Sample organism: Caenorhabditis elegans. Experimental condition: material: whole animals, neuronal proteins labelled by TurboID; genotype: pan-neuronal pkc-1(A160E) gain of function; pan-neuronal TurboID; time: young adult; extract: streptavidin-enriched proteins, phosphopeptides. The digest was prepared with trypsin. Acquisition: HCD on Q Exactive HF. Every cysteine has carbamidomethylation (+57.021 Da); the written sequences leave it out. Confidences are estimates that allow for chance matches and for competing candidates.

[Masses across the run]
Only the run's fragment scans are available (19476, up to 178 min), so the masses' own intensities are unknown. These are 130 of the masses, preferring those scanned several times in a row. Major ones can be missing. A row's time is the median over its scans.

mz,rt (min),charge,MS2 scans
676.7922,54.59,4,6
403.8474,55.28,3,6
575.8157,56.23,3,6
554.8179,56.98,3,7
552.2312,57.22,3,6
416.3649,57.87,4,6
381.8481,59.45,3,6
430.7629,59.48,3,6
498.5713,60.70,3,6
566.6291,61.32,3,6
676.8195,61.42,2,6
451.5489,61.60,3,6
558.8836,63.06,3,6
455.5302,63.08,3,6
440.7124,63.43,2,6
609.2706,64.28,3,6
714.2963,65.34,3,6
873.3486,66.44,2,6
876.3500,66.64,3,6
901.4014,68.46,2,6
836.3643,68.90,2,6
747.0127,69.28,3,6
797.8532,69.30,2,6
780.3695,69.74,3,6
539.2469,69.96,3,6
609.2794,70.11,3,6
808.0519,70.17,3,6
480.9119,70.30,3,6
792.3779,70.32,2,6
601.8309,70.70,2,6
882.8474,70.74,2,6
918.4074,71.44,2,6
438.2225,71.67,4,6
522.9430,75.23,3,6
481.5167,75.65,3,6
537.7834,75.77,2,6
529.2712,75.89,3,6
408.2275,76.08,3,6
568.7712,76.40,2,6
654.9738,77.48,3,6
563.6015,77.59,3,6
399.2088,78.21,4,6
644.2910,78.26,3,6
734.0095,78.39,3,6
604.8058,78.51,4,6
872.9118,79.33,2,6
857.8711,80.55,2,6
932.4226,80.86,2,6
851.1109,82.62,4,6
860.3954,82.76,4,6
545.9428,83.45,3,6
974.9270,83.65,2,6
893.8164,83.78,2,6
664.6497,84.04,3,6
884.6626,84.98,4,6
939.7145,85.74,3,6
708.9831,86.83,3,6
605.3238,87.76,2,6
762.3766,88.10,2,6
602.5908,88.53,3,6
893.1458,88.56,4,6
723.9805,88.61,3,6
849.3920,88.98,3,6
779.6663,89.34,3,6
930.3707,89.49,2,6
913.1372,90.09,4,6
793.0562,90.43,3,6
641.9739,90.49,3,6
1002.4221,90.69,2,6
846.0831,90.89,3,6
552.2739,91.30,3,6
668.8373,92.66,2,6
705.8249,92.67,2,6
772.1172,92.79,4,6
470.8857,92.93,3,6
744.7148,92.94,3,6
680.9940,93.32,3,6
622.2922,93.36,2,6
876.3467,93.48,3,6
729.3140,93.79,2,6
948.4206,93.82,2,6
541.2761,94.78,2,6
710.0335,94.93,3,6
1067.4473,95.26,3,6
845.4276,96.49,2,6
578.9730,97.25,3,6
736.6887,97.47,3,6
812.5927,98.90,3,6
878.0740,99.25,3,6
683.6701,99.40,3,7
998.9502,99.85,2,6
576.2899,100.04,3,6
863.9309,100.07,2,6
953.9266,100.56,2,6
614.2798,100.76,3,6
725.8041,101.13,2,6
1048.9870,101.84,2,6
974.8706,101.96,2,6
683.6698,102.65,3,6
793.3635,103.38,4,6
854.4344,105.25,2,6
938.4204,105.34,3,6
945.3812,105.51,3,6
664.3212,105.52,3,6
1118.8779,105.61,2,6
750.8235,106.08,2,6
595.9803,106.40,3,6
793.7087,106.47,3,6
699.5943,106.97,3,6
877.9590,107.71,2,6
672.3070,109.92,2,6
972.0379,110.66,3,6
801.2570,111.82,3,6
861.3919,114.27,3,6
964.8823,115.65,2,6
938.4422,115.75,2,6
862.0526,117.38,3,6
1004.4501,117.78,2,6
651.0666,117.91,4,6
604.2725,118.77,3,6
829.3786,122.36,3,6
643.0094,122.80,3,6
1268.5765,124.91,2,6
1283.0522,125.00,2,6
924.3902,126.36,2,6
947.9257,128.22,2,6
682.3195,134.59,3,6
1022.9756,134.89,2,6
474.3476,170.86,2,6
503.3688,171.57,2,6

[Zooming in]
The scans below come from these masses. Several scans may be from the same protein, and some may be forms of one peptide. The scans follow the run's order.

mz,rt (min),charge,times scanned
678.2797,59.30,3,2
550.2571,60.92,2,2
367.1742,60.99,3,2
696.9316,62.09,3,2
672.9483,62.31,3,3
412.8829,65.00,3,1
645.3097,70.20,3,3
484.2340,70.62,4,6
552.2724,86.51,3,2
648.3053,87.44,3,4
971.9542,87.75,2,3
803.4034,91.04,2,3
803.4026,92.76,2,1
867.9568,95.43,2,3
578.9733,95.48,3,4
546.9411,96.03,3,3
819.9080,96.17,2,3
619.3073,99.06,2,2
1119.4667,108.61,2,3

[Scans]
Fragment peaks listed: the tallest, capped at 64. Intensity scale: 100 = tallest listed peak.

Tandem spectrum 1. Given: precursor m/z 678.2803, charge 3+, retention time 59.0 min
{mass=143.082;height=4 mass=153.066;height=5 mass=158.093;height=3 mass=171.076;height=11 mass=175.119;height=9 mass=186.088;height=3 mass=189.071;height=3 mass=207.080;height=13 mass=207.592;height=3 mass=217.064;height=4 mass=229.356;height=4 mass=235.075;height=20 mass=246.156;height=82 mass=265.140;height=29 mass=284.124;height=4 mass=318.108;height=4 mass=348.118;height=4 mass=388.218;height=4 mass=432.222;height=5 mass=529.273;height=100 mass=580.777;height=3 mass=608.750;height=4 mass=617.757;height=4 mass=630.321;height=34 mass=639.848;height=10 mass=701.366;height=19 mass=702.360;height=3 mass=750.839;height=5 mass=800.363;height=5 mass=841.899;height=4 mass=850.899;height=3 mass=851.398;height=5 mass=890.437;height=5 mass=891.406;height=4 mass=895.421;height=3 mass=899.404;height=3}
Fragment matches: y1-NH3+ at 158.093; b2-CH4SO+ at 171.076; y1+ at 175.119; internal-NA at 186.088; a2+ at 207.080; b2-H2O+ at 217.064; b2+ at 235.075; y2+ at 246.156; y5++ at 265.140; internal-PAD at 284.124; b3-H2O+ at 318.108; y4+ at 432.222; y5+ at 529.273; b11-H3PO4++ at 617.757; y6+ at 630.321; y14-H3PO4++ at 750.839; y16-H3PO4++ at 850.899; y16-H3PO4++ 13C at 851.398
Candidates, best first: {"M[+15.9949]STVDREDS[+79.9663]TNATPADAR": "fair, 75%", "M[+15.9949]STVDREDST[+79.9663]NATPADAR": "speculative, 25%"}
Positional isomers that this scan does not fully resolve.
Source protein: RAVE complex protein Rav1 C-terminal domain-containing protein (rbc-1, A0A4V0IKJ4)

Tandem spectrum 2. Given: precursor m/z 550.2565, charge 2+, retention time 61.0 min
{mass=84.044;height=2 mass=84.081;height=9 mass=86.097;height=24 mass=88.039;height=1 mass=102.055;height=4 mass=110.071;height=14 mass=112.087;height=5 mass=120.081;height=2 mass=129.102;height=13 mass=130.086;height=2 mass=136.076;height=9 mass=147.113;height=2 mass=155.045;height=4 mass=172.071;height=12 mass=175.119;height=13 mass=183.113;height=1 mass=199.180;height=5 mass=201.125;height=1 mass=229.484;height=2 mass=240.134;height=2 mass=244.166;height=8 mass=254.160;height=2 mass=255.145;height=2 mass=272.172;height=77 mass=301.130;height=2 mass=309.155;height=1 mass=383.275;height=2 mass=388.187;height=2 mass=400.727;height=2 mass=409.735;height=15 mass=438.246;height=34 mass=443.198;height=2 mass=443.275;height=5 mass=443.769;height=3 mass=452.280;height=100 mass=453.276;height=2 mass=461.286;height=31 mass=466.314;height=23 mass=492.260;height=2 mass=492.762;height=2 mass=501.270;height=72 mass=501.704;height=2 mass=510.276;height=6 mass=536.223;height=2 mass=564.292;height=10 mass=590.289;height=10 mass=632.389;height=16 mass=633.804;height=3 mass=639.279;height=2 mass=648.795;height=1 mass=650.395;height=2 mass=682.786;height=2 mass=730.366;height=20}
Fragment matches: imm(L/I) at 86.097; imm(R-NH3) at 112.087; y1+ at 175.119; a2+ at 199.180; y2-H2O+ at 254.160; y2-NH3+ at 255.145; y2+ at 272.172; b3+ at 383.275; y6-H3PO4++ at 388.187; y4-H3PO4+ at 438.246; b4-H3PO4+ at 466.314; prec-H3PO4++ at 501.270; y4+ at 536.223; b4+ at 564.292; b6-H3PO4+ at 730.366
Candidates, best first: {"ILRT[+79.9663]PS[+79.9663]PR": "firm, 99%"}
Source protein: RAVE complex protein Rav1 C-terminal domain-containing protein (rbc-1, A0A4V0IKJ4)

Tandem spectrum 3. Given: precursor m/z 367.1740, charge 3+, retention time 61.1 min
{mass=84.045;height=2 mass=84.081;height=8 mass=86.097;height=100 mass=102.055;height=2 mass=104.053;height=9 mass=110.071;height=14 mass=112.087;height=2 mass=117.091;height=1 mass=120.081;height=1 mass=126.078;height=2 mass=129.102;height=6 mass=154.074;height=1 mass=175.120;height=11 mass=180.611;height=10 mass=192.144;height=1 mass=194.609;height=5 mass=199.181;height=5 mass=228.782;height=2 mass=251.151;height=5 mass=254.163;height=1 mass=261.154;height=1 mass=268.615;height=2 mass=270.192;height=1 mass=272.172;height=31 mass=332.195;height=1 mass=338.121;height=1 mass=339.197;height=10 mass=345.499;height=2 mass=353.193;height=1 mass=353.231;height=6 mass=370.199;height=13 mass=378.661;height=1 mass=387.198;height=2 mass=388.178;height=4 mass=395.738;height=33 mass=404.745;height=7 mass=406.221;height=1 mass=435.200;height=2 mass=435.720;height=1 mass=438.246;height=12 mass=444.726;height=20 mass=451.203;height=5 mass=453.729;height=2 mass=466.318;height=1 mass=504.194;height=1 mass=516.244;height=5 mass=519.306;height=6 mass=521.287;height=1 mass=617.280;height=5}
Fragment matches: imm(L/I) at 86.097; imm(R-NH3) at 112.087; y1+ at 175.120; b3++ at 192.144; a2+ at 199.181; y2-H2O+ at 254.163; y4++ at 268.615; internal-LR at 270.192; y2+ at 272.172; internal-RT[+79.9663] at 338.121; y6-H3PO4++ at 388.178; y4-H3PO4+ at 438.246; y7-H3PO4++ at 444.726; internal-LRT[+79.9663] at 451.203; b4-H3PO4+ at 466.318
Candidates, best first: {"ILRT[+79.9663]PS[+79.9663]PR": "firm, 99%"}
Source protein: RAVE complex protein Rav1 C-terminal domain-containing protein (rbc-1, A0A4V0IKJ4)

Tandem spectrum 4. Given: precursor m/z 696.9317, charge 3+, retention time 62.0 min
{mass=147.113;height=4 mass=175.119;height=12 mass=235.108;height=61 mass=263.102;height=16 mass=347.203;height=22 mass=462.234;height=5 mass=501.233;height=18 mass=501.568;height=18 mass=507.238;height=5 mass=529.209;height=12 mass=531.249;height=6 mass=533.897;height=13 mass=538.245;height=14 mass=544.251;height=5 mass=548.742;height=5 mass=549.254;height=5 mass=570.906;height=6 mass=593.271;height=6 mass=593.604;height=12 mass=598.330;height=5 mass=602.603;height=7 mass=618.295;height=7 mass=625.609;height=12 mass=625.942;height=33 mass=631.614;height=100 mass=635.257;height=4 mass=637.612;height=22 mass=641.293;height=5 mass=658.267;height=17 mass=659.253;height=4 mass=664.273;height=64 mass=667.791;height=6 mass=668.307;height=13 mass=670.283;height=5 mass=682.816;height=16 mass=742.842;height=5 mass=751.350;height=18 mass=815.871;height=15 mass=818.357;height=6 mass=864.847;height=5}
Fragment matches: y1+ at 175.119; a2+ at 235.108; b2+ at 263.102; y3+ at 347.203; y4+ at 462.234; b4+ at 529.209; y5-H3PO4+ at 531.249; b9-H3PO4++ at 548.742; y10++ at 659.253; prec-H3PO4+++ at 664.273; y6-H3PO4+ at 668.307; y14-H3PO4++ at 864.847
Candidates, best first: {"DFEHENVRS[+79.9663]EHS[+79.9663]DATR": "firm, 99%"}
Source protein: RAVE complex protein Rav1 C-terminal domain-containing protein (rbc-1, A0A4V0IKJ4)

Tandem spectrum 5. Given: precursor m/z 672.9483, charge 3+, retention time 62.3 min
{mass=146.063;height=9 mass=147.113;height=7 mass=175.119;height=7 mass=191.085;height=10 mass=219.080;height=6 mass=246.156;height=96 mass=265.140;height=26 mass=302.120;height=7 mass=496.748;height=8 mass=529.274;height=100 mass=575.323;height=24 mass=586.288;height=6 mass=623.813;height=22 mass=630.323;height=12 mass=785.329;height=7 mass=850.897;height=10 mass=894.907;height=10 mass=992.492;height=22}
Fragment matches: y1+ at 175.119; a2+ at 191.085; b2+ at 219.080; y2+ at 246.156; y5++ at 265.140; b3-H2O+ at 302.120; y5+ at 529.274; y6+ at 630.323; y16-H3PO4++ at 850.897
Candidates, best first: {"MSTVDREDS[+79.9663]TNATPADAR": "speculative, 35%", "MST[+79.9663]VDREDSTNATPADAR": "speculative, 30%", "MSTVDREDST[+79.9663]NATPADAR": "speculative, 20%"}
Positional isomers that this scan does not fully resolve.
Source protein: RAVE complex protein Rav1 C-terminal domain-containing protein (rbc-1, A0A4V0IKJ4)

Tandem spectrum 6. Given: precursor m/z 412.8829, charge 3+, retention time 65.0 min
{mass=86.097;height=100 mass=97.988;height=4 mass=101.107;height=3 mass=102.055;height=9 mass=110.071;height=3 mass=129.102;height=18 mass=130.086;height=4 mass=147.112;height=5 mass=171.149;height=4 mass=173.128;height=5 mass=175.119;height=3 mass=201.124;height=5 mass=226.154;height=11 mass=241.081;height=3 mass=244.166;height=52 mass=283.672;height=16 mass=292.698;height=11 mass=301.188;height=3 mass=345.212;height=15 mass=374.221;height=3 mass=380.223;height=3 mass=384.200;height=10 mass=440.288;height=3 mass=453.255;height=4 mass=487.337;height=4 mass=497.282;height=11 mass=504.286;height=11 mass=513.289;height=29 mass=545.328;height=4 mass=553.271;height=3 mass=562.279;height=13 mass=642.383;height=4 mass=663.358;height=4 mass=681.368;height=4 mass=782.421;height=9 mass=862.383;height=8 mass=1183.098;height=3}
Fragment matches: imm(L/I) at 86.097; imm(K) at 101.107; y1-H2O+ at 129.102; y1-NH3+ at 130.086; y1+ at 147.112; a2+ at 173.128; b2+ at 201.124; y2-H2O+ at 226.154; y2+ at 244.166; y3+ at 345.212; prec-H3PO4+++ at 380.223; y4-H2O+ at 440.288; b5-H3PO4+ at 497.282; y10-H3PO4++ at 513.289; y5+ at 545.328; y10-H2O++ at 553.271; y10++ at 562.279; y6+ at 642.383; b7-H3PO4+ at 681.368
Candidates, best first: {"LSRAS[+79.9663]PSLTPK": "firm, 98%"}
Source protein: RAVE complex protein Rav1 C-terminal domain-containing protein (rbc-1, A0A4V0IKJ4)

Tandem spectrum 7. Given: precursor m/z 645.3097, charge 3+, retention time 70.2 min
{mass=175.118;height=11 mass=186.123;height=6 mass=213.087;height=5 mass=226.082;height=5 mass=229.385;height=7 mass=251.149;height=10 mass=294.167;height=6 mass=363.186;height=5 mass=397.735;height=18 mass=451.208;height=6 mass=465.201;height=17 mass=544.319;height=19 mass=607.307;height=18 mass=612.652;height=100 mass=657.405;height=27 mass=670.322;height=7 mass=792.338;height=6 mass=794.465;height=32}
Fragment matches: y1+ at 175.118; internal-HL at 251.149; b2+ at 294.167; b3-H3PO4+ at 363.186; y6++ at 397.735; b8-H3PO4++ at 465.201; y4+ at 544.319; prec-H3PO4+++ at 612.652; y5+ at 657.405; b7-H3PO4+ at 792.338; y6+ at 794.465
Candidates, best first: {"RHS[+79.9663]GDQEHLHLLQQR": "firm, 99%"}
Source protein: RAVE complex protein Rav1 C-terminal domain-containing protein (rbc-1, A0A4V0IKJ4)

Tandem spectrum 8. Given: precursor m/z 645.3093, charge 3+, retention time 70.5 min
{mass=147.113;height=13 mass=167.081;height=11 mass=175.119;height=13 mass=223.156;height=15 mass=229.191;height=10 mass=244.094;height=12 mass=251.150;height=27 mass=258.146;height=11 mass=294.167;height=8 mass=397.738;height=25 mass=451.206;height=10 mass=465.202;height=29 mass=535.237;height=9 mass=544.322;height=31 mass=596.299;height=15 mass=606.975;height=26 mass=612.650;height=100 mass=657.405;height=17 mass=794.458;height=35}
Same precursor as scan 7 and at about the same time. The peaks in common include that scan's b2+, y1+, y4+, y5+, y6+ and y6++.
Fragment matches: y1+ at 175.119; internal-HL-CO at 223.156; internal-DQ at 244.094; internal-HL at 251.150; b2+ at 294.167; y6++ at 397.738; b8-H3PO4++ at 465.202; b5-H3PO4+ at 535.237; y4+ at 544.322; prec-H3PO4+++ at 612.650; y5+ at 657.405; y6+ at 794.458
Candidates, best first: {"RHS[+79.9663]GDQEHLHLLQQR": "firm, 99%"}
Source protein: RAVE complex protein Rav1 C-terminal domain-containing protein (rbc-1, A0A4V0IKJ4)

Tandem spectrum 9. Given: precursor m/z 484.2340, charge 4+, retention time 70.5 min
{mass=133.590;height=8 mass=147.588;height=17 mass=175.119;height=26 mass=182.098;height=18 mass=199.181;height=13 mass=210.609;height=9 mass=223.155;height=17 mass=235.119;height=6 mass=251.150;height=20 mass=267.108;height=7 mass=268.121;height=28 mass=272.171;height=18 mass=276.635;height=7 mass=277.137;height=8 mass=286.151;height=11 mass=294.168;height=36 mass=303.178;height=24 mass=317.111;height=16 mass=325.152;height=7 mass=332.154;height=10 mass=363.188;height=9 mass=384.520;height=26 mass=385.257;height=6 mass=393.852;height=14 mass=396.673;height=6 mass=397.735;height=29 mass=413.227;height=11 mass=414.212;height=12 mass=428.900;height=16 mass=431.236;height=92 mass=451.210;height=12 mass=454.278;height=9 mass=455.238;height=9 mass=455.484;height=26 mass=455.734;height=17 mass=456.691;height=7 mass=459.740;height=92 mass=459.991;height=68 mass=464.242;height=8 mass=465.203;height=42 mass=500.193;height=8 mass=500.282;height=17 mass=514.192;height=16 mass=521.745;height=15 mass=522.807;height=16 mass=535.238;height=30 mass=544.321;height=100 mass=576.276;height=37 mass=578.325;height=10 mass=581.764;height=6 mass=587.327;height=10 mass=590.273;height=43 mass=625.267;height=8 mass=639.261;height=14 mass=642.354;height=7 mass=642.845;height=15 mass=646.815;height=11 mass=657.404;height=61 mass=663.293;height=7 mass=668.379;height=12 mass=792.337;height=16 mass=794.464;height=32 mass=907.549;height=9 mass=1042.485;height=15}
Same neutral mass as scan 7, at another charge and at about the same time. The peaks in common include that scan's b2+, y1+, y4+, y5+, y6+ and y6++.
Fragment matches: b2++ at 147.588; y1+ at 175.119; b3-H3PO4++ at 182.098; b4-H3PO4++ at 210.609; internal-HL-CO at 223.155; internal-HL at 251.150; internal-EH at 267.108; b5-H3PO4++ at 268.121; b2-NH3+ at 277.137; y2-NH3+ at 286.151; b2+ at 294.168; y2+ at 303.178; b5++ at 317.111; b6-H3PO4++ at 332.154; b3-H3PO4+ at 363.188; b7-H3PO4++ at 396.673; y6++ at 397.735; y3-H2O+ at 413.227; y3-NH3+ at 414.212; y3+ at 431.236; y7++ at 454.278; prec-H3PO4++++ at 459.740; prec-H3PO4++++ 13C at 459.991; b8-H3PO4++ at 465.203; b8++ at 514.192; b9-H3PO4++ at 521.745; y8++ at 522.807; b5-H3PO4+ at 535.238; y4+ at 544.321; y9-H2O++ at 578.325; y9++ at 587.327; b10-H3PO4++ at 590.273; b10++ at 639.261; y10-H2O++ at 642.354; y10-NH3++ at 642.845; b11-H3PO4++ at 646.815; y5+ at 657.404; b6-H3PO4+ at 663.293; b7-H3PO4+ at 792.337; y6+ at 794.464; y7+ at 907.549; b9-H3PO4+ at 1042.485
Candidates, best first: {"RHS[+79.9663]GDQEHLHLLQQR": "firm, 99%"}
Source protein: RAVE complex protein Rav1 C-terminal domain-containing protein (rbc-1, A0A4V0IKJ4)

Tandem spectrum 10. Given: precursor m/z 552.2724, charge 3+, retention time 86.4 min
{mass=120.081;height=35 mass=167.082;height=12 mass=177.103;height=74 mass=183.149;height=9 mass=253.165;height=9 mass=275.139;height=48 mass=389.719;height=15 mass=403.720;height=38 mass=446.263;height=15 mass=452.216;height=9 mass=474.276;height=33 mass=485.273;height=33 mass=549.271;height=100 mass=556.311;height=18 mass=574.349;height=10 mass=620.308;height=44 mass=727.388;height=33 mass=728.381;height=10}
Fragment matches: imm(F) at 120.081; a2+ at 177.103; y5++ at 275.139; y4+ at 452.216; b4+ at 474.276; y5-CH4SO+ at 485.273; y5+ at 549.271; y6-CH4SO+ at 556.311; y6+ at 620.308; b7-H3PO4+ at 727.388
Candidates, best first: {"GFLRPSS[+79.9663]PLAPSM[+15.9949]AK": "fair, 70%", "GFLRPS[+79.9663]SPLAPSM[+15.9949]AK": "speculative, 15%"}
Positional isomers that this scan does not fully resolve.
Source protein: RAVE complex protein Rav1 C-terminal domain-containing protein (rbc-1, A0A4V0IKJ4)

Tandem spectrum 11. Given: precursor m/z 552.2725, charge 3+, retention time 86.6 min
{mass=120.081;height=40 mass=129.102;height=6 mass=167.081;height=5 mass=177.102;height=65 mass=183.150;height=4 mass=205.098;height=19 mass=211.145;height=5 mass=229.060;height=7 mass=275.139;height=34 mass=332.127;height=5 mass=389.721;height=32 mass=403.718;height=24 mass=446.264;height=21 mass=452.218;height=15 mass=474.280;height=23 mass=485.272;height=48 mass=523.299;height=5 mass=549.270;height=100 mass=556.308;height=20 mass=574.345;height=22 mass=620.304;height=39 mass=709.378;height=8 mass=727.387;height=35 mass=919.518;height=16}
Fragment matches: imm(F) at 120.081; y1-H2O+ at 129.102; a2+ at 177.102; internal-PL-CO at 183.150; b2+ at 205.098; internal-PL at 211.145; y5++ at 275.139; internal-PSM[+15.9949] at 332.127; y4+ at 452.218; b4+ at 474.280; y5-CH4SO+ at 485.272; y5+ at 549.270; y6-CH4SO+ at 556.308; y6+ at 620.304; b7-H3PO4+ at 727.387
Candidates, best first: {"GFLRPSS[+79.9663]PLAPSM[+15.9949]AK": "fair, 75%", "GFLRPS[+79.9663]SPLAPSM[+15.9949]AK": "speculative, 15%"}
Positional isomers that this scan does not fully resolve.
Source protein: RAVE complex protein Rav1 C-terminal domain-containing protein (rbc-1, A0A4V0IKJ4)

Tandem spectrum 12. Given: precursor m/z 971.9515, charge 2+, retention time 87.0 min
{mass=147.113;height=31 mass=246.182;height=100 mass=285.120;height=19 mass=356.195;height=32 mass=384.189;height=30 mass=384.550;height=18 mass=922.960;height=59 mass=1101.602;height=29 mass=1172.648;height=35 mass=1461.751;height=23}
Fragment matches: y1+ at 147.113; y2+ at 246.182; b4-H3PO4+ at 285.120; b5-H3PO4+ at 384.189; prec-H3PO4++ at 922.960; y10+ at 1101.602; y11+ at 1172.648; y14+ at 1461.751
Candidates, best first: {"TGGS[+79.9663]VSSDAPSSKDILDVK": "fair, 70%", "T[+79.9663]GGSVSSDAPSSKDILDVK": "speculative, 15%"}
Positional isomers that this scan does not fully resolve.
Source protein: RAVE complex protein Rav1 C-terminal domain-containing protein (rbc-1, A0A4V0IKJ4)

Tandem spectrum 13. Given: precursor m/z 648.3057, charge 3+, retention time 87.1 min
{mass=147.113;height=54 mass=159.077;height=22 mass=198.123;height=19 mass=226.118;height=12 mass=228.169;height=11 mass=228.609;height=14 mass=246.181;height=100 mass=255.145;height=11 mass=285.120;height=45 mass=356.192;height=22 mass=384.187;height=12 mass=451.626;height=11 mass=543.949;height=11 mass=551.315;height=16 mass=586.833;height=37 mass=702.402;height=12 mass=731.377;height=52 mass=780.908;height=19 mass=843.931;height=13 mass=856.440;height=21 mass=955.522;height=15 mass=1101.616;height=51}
Fragment matches: y1+ at 147.113; b2+ at 159.077; y2-H2O+ at 228.169; y2+ at 246.181; b4-H3PO4+ at 285.120; b5-H3PO4+ at 384.187; y10++ at 551.315; y11++ at 586.833; y6+ at 702.402; y14++ at 731.377; y15++ at 780.908; y17-H3PO4++ at 843.931; y10+ at 1101.616
Candidates, best first: {"TGGS[+79.9663]VSSDAPSSKDILDVK": "good, 90%"}
Source protein: RAVE complex protein Rav1 C-terminal domain-containing protein (rbc-1, A0A4V0IKJ4)

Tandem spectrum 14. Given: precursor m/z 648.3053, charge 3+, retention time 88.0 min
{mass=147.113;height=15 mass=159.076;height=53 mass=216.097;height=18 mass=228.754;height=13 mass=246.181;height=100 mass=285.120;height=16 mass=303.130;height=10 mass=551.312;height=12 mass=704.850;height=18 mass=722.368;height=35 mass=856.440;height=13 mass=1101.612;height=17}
Same precursor as scan 13. A modification may sit on another residue here, which would move the fragments between the two sites. Recurring here: that scan's b2+, y1+, y2+, y10+ and y10++.
Fragment matches: y1+ at 147.113; b2+ at 159.076; b3+ at 216.097; y2+ at 246.181; b4-H2O+ at 285.120; b4+ at 303.130; y10++ at 551.312; y14-H3PO4++ at 722.368; y10+ at 1101.612
Candidates, best first: {"TGGSVSS[+79.9663]DAPSSKDILDVK": "tentative, 55%", "TGGSVS[+79.9663]SDAPSSKDILDVK": "speculative, 35%"}
Positional isomers that this scan does not fully resolve.
Source protein: RAVE complex protein Rav1 C-terminal domain-containing protein (rbc-1, A0A4V0IKJ4)

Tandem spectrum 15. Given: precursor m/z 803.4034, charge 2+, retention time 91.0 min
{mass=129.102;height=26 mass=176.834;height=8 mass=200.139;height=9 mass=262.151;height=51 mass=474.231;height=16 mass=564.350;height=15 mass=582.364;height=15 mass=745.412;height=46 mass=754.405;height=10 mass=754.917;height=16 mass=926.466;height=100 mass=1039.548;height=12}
Fragment matches: b2+ at 200.139; y2+ at 262.151; y4+ at 474.231; b6-H3PO4+ at 582.364; y8+ at 926.466; y9+ at 1039.548
Candidates, best first: {"KAS[+79.9663]SLLPNIQPDSR": "tentative, 55%", "KASS[+79.9663]LLPNIQPDSR": "speculative, 35%"}
Positional isomers that this scan does not fully resolve.
Source protein: RAVE complex protein Rav1 C-terminal domain-containing protein (rbc-1, A0A4V0IKJ4)

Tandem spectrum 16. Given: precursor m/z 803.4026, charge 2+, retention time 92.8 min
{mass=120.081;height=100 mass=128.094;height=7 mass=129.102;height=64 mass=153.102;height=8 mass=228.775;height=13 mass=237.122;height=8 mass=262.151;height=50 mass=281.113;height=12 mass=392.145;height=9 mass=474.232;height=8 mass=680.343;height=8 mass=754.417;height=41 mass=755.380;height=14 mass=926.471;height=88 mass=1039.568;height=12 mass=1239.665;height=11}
Fragment matches: y2+ at 262.151; y4+ at 474.232; b6+ at 680.343; prec-H3PO4++ at 754.417; y8+ at 926.471; y9+ at 1039.568; y11+ at 1239.665
Candidates, best first: {"KAS[+79.9663]SLLPNIQPDSR": "fair, 65%", "KASS[+79.9663]LLPNIQPDSR": "speculative, 25%"}
Positional isomers that this scan does not fully resolve.
Source protein: RAVE complex protein Rav1 C-terminal domain-containing protein (rbc-1, A0A4V0IKJ4)

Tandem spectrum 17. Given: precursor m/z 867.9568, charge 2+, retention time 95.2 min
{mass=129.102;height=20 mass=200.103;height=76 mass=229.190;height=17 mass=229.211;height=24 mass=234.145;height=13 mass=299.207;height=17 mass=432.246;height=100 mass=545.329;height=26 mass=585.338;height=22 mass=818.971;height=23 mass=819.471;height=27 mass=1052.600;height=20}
Fragment matches: y1-H2O+ at 129.102; b2+ at 200.103; y2+ at 234.145; internal-IGK at 299.207; y4+ at 432.246; y5+ at 545.329; b6+ at 585.338; prec-H3PO4++ at 818.971; prec-H3PO4++ 13C at 819.471; y10-H3PO4+ at 1052.600
Candidates, best first: {"AQIGKSPS[+79.9663]LLDIPTSK": "good, 85%"}
Source protein: RAVE complex protein Rav1 C-terminal domain-containing protein (rbc-1, A0A4V0IKJ4)

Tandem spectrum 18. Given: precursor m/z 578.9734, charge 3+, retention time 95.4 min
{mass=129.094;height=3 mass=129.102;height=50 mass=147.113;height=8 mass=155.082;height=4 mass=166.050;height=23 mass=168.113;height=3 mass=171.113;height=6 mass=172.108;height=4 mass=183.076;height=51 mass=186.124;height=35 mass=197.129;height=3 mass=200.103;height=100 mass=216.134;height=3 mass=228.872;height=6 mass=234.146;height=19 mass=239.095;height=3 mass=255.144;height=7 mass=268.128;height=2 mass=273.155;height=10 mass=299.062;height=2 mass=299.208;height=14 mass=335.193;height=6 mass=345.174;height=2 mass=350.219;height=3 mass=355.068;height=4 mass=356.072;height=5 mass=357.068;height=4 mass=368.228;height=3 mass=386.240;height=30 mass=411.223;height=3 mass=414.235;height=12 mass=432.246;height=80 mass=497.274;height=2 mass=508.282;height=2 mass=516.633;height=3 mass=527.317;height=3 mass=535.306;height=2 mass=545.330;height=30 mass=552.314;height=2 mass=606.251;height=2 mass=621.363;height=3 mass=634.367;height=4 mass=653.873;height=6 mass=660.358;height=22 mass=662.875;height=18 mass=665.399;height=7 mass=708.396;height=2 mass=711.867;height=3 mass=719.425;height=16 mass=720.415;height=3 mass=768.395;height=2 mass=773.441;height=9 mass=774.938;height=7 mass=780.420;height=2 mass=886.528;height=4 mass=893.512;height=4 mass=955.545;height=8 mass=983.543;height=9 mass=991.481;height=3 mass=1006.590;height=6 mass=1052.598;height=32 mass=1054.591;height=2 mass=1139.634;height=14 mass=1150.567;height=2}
The same neutral mass as scan 17, in a different charge state and at about the same time. The peaks in common include that scan's b2+, y2+, y4+ and y5+.
Fragment matches: y1-H2O+ at 129.102; y1+ at 147.113; internal-IG at 171.113; a2+ at 172.108; b2-NH3+ at 183.076; internal-GK at 186.124; b2+ at 200.103; y2-H2O+ at 216.134; y2+ at 234.146; internal-GKS-H2O at 255.144; internal-GKS at 273.155; internal-IGK at 299.208; y3+ at 335.193; internal-IGKS at 386.240; y4-H2O+ at 414.235; y4+ at 432.246; y5-H2O+ at 527.317; y5+ at 545.330; internal-PS[+79.9663]LLD at 606.251; y12-H3PO4++ at 634.367; y6+ at 660.358; y13-H3PO4++ at 662.875; y13++ at 711.867; y14-H3PO4++ at 719.425; y7+ at 773.441; y8+ at 886.528; y9-H3PO4+ at 955.545; y10-H3PO4+ at 1052.598; y11-H3PO4+ at 1139.634; y10+ at 1150.567
Candidates, best first: {"AQIGKSPS[+79.9663]LLDIPTSK": "good, 90%", "AQIGKS[+79.9663]PSLLDIPTSK": "speculative, 10%"}
Positional isomers that this scan does not fully resolve.
Source protein: RAVE complex protein Rav1 C-terminal domain-containing protein (rbc-1, A0A4V0IKJ4)

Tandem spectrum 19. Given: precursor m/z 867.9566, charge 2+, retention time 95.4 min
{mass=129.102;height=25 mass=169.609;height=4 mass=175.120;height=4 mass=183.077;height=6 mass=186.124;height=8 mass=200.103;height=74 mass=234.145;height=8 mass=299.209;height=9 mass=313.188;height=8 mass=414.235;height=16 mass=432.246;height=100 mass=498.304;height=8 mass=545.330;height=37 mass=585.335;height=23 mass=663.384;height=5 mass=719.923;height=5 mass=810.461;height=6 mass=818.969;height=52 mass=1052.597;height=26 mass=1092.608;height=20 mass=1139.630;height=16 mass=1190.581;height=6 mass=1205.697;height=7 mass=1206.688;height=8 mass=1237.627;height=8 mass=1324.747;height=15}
Same neutral mass as scan 18, in a different charge state and at about the same time. Recurring here: that scan's b2+, y2+, y4+ and y5+.
Fragment matches: y1-H2O+ at 129.102; b2-NH3+ at 183.077; internal-GK at 186.124; b2+ at 200.103; y2+ at 234.145; internal-IGK at 299.209; b3+ at 313.188; y4-H2O+ at 414.235; y4+ at 432.246; b5+ at 498.304; y5+ at 545.330; b6+ at 585.335; prec-H3PO4++ at 818.969; y10-H3PO4+ at 1052.597; b11-H3PO4+ at 1092.608; y11-H3PO4+ at 1139.630; b11+ at 1190.581; b12-H3PO4+ at 1205.697; y13-H3PO4+ at 1324.747
Candidates, best first: {"AQIGKSPS[+79.9663]LLDIPTSK": "good, 85%"}
Source protein: RAVE complex protein Rav1 C-terminal domain-containing protein (rbc-1, A0A4V0IKJ4)

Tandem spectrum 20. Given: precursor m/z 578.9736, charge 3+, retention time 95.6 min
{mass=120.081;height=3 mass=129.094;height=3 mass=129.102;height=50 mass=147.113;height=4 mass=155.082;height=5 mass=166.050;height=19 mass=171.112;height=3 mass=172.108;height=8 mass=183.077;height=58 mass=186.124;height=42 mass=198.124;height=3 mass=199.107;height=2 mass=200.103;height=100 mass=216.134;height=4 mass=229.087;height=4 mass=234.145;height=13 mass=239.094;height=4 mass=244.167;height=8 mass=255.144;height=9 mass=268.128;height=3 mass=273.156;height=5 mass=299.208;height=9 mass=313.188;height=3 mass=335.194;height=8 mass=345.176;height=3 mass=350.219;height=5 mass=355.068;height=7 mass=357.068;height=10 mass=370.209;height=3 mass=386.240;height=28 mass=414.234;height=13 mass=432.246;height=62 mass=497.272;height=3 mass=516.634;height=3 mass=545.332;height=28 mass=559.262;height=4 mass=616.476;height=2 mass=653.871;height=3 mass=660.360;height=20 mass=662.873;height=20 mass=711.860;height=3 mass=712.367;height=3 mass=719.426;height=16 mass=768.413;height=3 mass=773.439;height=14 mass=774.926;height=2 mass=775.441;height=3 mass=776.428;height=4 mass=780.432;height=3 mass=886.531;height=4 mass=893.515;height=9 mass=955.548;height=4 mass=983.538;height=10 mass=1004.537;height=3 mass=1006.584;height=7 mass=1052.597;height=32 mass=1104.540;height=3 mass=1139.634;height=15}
Same neutral mass as scan 17, in a different charge state and at about the same time. Recurring here: that scan's b2+, y2+, y4+ and y5+.
Fragment matches: y1-H2O+ at 129.102; y1+ at 147.113; internal-IG at 171.112; a2+ at 172.108; b2-NH3+ at 183.077; internal-GK at 186.124; internal-PT at 199.107; b2+ at 200.103; y2-H2O+ at 216.134; y2+ at 234.145; internal-GKS-H2O at 255.144; internal-GKS at 273.156; internal-IGK at 299.208; b3+ at 313.188; y3+ at 335.194; b4+ at 370.209; internal-IGKS at 386.240; y4-H2O+ at 414.234; y4+ at 432.246; y5+ at 545.332; y6+ at 660.360; y13-H3PO4++ at 662.873; y13++ at 711.860; y13++ 13C at 712.367; y14-H3PO4++ at 719.426; y14++ at 768.413; y7+ at 773.439; y8+ at 886.531; y9-H3PO4+ at 955.548; y10-H3PO4+ at 1052.597; y11-H3PO4+ at 1139.634
Candidates, best first: {"AQIGKSPS[+79.9663]LLDIPTSK": "tentative, 55%", "AQIGKS[+79.9663]PSLLDIPTSK": "tentative, 45%"}
Positional isomers that this scan does not fully resolve.
Source protein: RAVE complex protein Rav1 C-terminal domain-containing protein (rbc-1, A0A4V0IKJ4)

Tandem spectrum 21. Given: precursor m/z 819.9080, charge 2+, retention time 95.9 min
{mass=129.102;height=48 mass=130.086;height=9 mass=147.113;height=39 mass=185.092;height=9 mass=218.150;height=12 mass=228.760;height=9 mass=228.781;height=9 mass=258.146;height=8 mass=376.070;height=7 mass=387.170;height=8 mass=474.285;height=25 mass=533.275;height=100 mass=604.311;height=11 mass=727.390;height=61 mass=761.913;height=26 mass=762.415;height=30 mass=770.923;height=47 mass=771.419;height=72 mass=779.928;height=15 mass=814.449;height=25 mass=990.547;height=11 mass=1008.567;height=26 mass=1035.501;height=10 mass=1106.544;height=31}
Fragment matches: y1-H2O+ at 129.102; y1-NH3+ at 130.086; y1+ at 147.113; internal-PS at 185.092; y2+ at 218.150; internal-APSM at 387.170; b4+ at 474.285; y5+ at 533.275; y6+ at 604.311; b7-H3PO4+ at 727.390; prec-H3PO4++ at 770.923; prec-H3PO4++ 13C at 771.419; y8+ at 814.449; b10-H3PO4+ at 1008.567; b9+ at 1035.501; b10+ at 1106.544
Candidates, best first: {"GFLRPSS[+79.9663]PLAPSMAK": "fair, 75%", "GFLRPS[+79.9663]SPLAPSMAK": "speculative, 15%"}
Positional isomers that this scan does not fully resolve.
Source protein: RAVE complex protein Rav1 C-terminal domain-containing protein (rbc-1, A0A4V0IKJ4)

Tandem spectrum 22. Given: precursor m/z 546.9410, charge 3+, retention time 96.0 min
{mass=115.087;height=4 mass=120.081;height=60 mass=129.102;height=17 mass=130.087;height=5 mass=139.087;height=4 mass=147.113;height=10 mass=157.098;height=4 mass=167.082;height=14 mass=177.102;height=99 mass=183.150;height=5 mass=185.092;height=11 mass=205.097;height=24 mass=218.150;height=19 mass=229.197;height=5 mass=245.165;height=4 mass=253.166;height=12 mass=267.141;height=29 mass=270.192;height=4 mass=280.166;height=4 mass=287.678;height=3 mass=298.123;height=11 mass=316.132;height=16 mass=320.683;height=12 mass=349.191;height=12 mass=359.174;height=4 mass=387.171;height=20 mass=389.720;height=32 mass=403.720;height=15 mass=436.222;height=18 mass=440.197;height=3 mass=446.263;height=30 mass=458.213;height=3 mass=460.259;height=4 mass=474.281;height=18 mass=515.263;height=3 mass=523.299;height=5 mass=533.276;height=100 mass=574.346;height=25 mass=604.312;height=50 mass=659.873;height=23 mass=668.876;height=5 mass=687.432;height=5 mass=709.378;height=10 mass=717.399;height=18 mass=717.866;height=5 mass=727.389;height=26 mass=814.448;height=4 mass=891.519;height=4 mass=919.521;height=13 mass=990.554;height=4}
Fragment matches: imm(F) at 120.081; y1-H2O+ at 129.102; y1-NH3+ at 130.087; y1+ at 147.113; internal-SP-CO at 157.098; internal-SP-H2O at 167.082; a2+ at 177.102; internal-SP at 185.092; b2+ at 205.097; y2+ at 218.150; y5++ at 267.141; internal-LR at 270.192; internal-PSM-H2O at 298.123; internal-PSM at 316.132; b6-H3PO4++ at 320.683; y3+ at 349.191; internal-APSM at 387.171; y4+ at 436.222; b4+ at 474.281; y5-H2O+ at 515.263; y5+ at 533.276; y6+ at 604.312; y13-H3PO4++ at 668.876; y7+ at 717.399; y13++ at 717.866; b7-H3PO4+ at 727.389; y8+ at 814.448
Candidates, best first: {"GFLRPS[+79.9663]SPLAPSMAK": "tentative, 55%", "GFLRPSS[+79.9663]PLAPSMAK": "tentative, 45%"}
Positional isomers that this scan does not fully resolve.
Source protein: RAVE complex protein Rav1 C-terminal domain-containing protein (rbc-1, A0A4V0IKJ4)

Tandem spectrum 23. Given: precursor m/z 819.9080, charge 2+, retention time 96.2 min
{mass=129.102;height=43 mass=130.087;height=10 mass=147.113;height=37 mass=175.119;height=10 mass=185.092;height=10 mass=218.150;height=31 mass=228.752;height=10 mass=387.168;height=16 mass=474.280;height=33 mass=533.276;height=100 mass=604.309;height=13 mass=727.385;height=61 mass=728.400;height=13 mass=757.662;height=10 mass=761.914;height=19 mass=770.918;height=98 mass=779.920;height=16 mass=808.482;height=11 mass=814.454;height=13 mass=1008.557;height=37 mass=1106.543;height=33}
Fragment matches: y1-H2O+ at 129.102; y1-NH3+ at 130.087; y1+ at 147.113; internal-PS at 185.092; y2+ at 218.150; internal-APSM at 387.168; b4+ at 474.280; y5+ at 533.276; y6+ at 604.309; b7-H3PO4+ at 727.385; prec-H3PO4++ at 770.918; y8+ at 814.454; b10-H3PO4+ at 1008.557; b10+ at 1106.543
Candidates, best first: {"GFLRPSS[+79.9663]PLAPSMAK": "fair, 75%", "GFLRPS[+79.9663]SPLAPSMAK": "speculative, 15%"}
Positional isomers that this scan does not fully resolve.
Source protein: RAVE complex protein Rav1 C-terminal domain-containing protein (rbc-1, A0A4V0IKJ4)

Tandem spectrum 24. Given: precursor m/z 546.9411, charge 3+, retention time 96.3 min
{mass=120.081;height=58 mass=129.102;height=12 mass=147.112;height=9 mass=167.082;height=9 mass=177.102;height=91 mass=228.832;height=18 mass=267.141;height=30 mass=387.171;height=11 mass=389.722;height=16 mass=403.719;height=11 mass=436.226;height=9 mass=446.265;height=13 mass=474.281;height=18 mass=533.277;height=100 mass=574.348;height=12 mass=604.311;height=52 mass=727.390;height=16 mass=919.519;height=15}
Fragment matches: imm(F) at 120.081; y1-H2O+ at 129.102; y1+ at 147.112; a2+ at 177.102; y5++ at 267.141; internal-APSM at 387.171; y4+ at 436.226; b4+ at 474.281; y5+ at 533.277; y6+ at 604.311; b7-H3PO4+ at 727.390
Candidates, best first: {"GFLRPSS[+79.9663]PLAPSMAK": "fair, 70%", "GFLRPS[+79.9663]SPLAPSMAK": "speculative, 15%"}
Positional isomers that this scan does not fully resolve.
Source protein: RAVE complex protein Rav1 C-terminal domain-containing protein (rbc-1, A0A4V0IKJ4)

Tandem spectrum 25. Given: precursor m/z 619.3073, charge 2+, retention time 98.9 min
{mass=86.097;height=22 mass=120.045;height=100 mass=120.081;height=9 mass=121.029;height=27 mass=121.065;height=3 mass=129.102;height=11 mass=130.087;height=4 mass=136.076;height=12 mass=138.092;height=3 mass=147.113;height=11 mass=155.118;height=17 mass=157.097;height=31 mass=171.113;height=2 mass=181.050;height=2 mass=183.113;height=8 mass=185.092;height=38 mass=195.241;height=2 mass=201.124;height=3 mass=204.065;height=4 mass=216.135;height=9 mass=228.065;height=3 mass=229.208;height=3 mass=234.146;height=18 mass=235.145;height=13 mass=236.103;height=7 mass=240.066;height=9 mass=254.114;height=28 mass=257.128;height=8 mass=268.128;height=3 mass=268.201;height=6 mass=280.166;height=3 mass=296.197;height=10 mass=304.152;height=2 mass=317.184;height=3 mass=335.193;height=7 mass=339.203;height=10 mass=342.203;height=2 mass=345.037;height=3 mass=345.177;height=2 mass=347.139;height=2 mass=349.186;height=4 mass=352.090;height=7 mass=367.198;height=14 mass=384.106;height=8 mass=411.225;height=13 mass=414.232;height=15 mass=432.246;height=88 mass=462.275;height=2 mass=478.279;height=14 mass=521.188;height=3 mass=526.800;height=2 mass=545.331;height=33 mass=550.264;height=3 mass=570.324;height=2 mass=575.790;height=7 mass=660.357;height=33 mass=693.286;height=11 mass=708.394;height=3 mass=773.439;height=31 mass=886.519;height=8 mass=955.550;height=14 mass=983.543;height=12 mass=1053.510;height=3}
Compared with scan 18, this peptide measures about 497.30 Da lighter. The peaks in common include that scan's y1+, y2+, y3+, y4+, y5+, y6+, y7+ and y8+.
Fragment matches: imm(L/I) at 86.097; y1-H2O+ at 129.102; y1-NH3+ at 130.087; y1+ at 147.113; a2+ at 157.097; b2+ at 185.092; y2-H2O+ at 216.135; y2+ at 234.146; b3-H3PO4+ at 254.114; y3-H2O+ at 317.184; y3+ at 335.193; internal-LLD at 342.203; b3+ at 352.090; b4-H3PO4+ at 367.198; y4-H2O+ at 414.232; y4+ at 432.246; y9-H3PO4++ at 478.279; y10-H3PO4++ at 526.800; y5+ at 545.331; prec-H3PO4++ at 570.324; y10++ at 575.790; y6+ at 660.357; b6+ at 693.286; b7-H3PO4+ at 708.394; y7+ at 773.439; y8+ at 886.519; y9-H3PO4+ at 955.550
Candidates, best first: {"SPS[+79.9663]LLDIPTSK": "firm, 99%"}
Source protein: RAVE complex protein Rav1 C-terminal domain-containing protein (rbc-1, A0A4V0IKJ4)

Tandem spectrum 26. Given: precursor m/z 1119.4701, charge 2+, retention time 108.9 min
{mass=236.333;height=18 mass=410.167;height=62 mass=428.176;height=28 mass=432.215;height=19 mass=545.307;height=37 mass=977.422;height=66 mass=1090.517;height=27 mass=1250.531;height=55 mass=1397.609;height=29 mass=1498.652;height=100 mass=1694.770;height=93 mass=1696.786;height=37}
Fragment matches: y3+ at 432.215; y4+ at 545.307; y8+ at 977.422; y9+ at 1090.517; y10+ at 1250.531; y11+ at 1397.609; y12+ at 1498.652; y14+ at 1694.770
Candidates, best first: {"SSTST[+79.9663]PVTFCISDDDLQER": "speculative, 35%", "SS[+79.9663]TSTPVTFCISDDDLQER": "speculative, 15%", "S[+79.9663]STSTPVTFCISDDDLQER": "speculative, 15%", "SSTS[+79.9663]TPVTFCISDDDLQER": "speculative, 10%"}
Positional isomers that this scan does not fully resolve.
Source protein: RAVE complex protein Rav1 C-terminal domain-containing protein (rbc-1, A0A4V0IKJ4), if the peptide is right

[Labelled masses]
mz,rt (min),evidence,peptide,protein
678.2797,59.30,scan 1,M[+15.9949]STVDREDS[+79.9663]TNATPADAR (site uncertain),rbc-1
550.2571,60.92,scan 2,ILRT[+79.9663]PS[+79.9663]PR,rbc-1
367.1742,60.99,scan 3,ILRT[+79.9663]PS[+79.9663]PR,rbc-1
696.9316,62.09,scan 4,DFEHENVRS[+79.9663]EHS[+79.9663]DATR,rbc-1
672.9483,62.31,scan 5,MSTVDREDS[+79.9663]TNATPADAR (site uncertain),rbc-1
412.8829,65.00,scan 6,LSRAS[+79.9663]PSLTPK,rbc-1
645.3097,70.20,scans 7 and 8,RHS[+79.9663]GDQEHLHLLQQR,rbc-1
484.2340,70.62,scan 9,RHS[+79.9663]GDQEHLHLLQQR,rbc-1
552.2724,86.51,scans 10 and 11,GFLRPSS[+79.9663]PLAPSM[+15.9949]AK (site uncertain),rbc-1
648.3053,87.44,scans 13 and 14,TGGS[+79.9663]VSSDAPSSKDILDVK,rbc-1
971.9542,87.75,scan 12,TGGS[+79.9663]VSSDAPSSKDILDVK (site uncertain),rbc-1
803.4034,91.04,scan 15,KAS[+79.9663]SLLPNIQPDSR (site uncertain),rbc-1
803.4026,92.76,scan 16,KAS[+79.9663]SLLPNIQPDSR (site uncertain),rbc-1
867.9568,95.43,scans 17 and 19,AQIGKSPS[+79.9663]LLDIPTSK,rbc-1
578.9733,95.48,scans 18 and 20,AQIGKSPS[+79.9663]LLDIPTSK (site uncertain),rbc-1
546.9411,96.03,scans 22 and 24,GFLRPSS[+79.9663]PLAPSMAK (site uncertain),rbc-1
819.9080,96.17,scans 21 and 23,GFLRPSS[+79.9663]PLAPSMAK (site uncertain),rbc-1
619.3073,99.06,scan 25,SPS[+79.9663]LLDIPTSK,rbc-1
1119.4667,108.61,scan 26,SSTST[+79.9663]PVTFCISDDDLQER (only a guess),"rbc-1, if the peptide is right"

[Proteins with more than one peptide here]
- Scans 1, 2, 3, 4, 5, 6, 7, 8, 9, 10, 11, 12, 13, 14, 15, 16, 17, 18, 19, 20, 21, 22, 23, 24 and 25: 10 peptides of RAVE complex protein Rav1 C-terminal domain-containing protein (rbc-1, A0A4V0IKJ4). These scans cover residues 332-347, 435-469, 754-761, 884-898, 1063-1077, 1178-1191, 1379-1396 and 2113-2123 of its 3029 residues. Scan 26 may belong here too.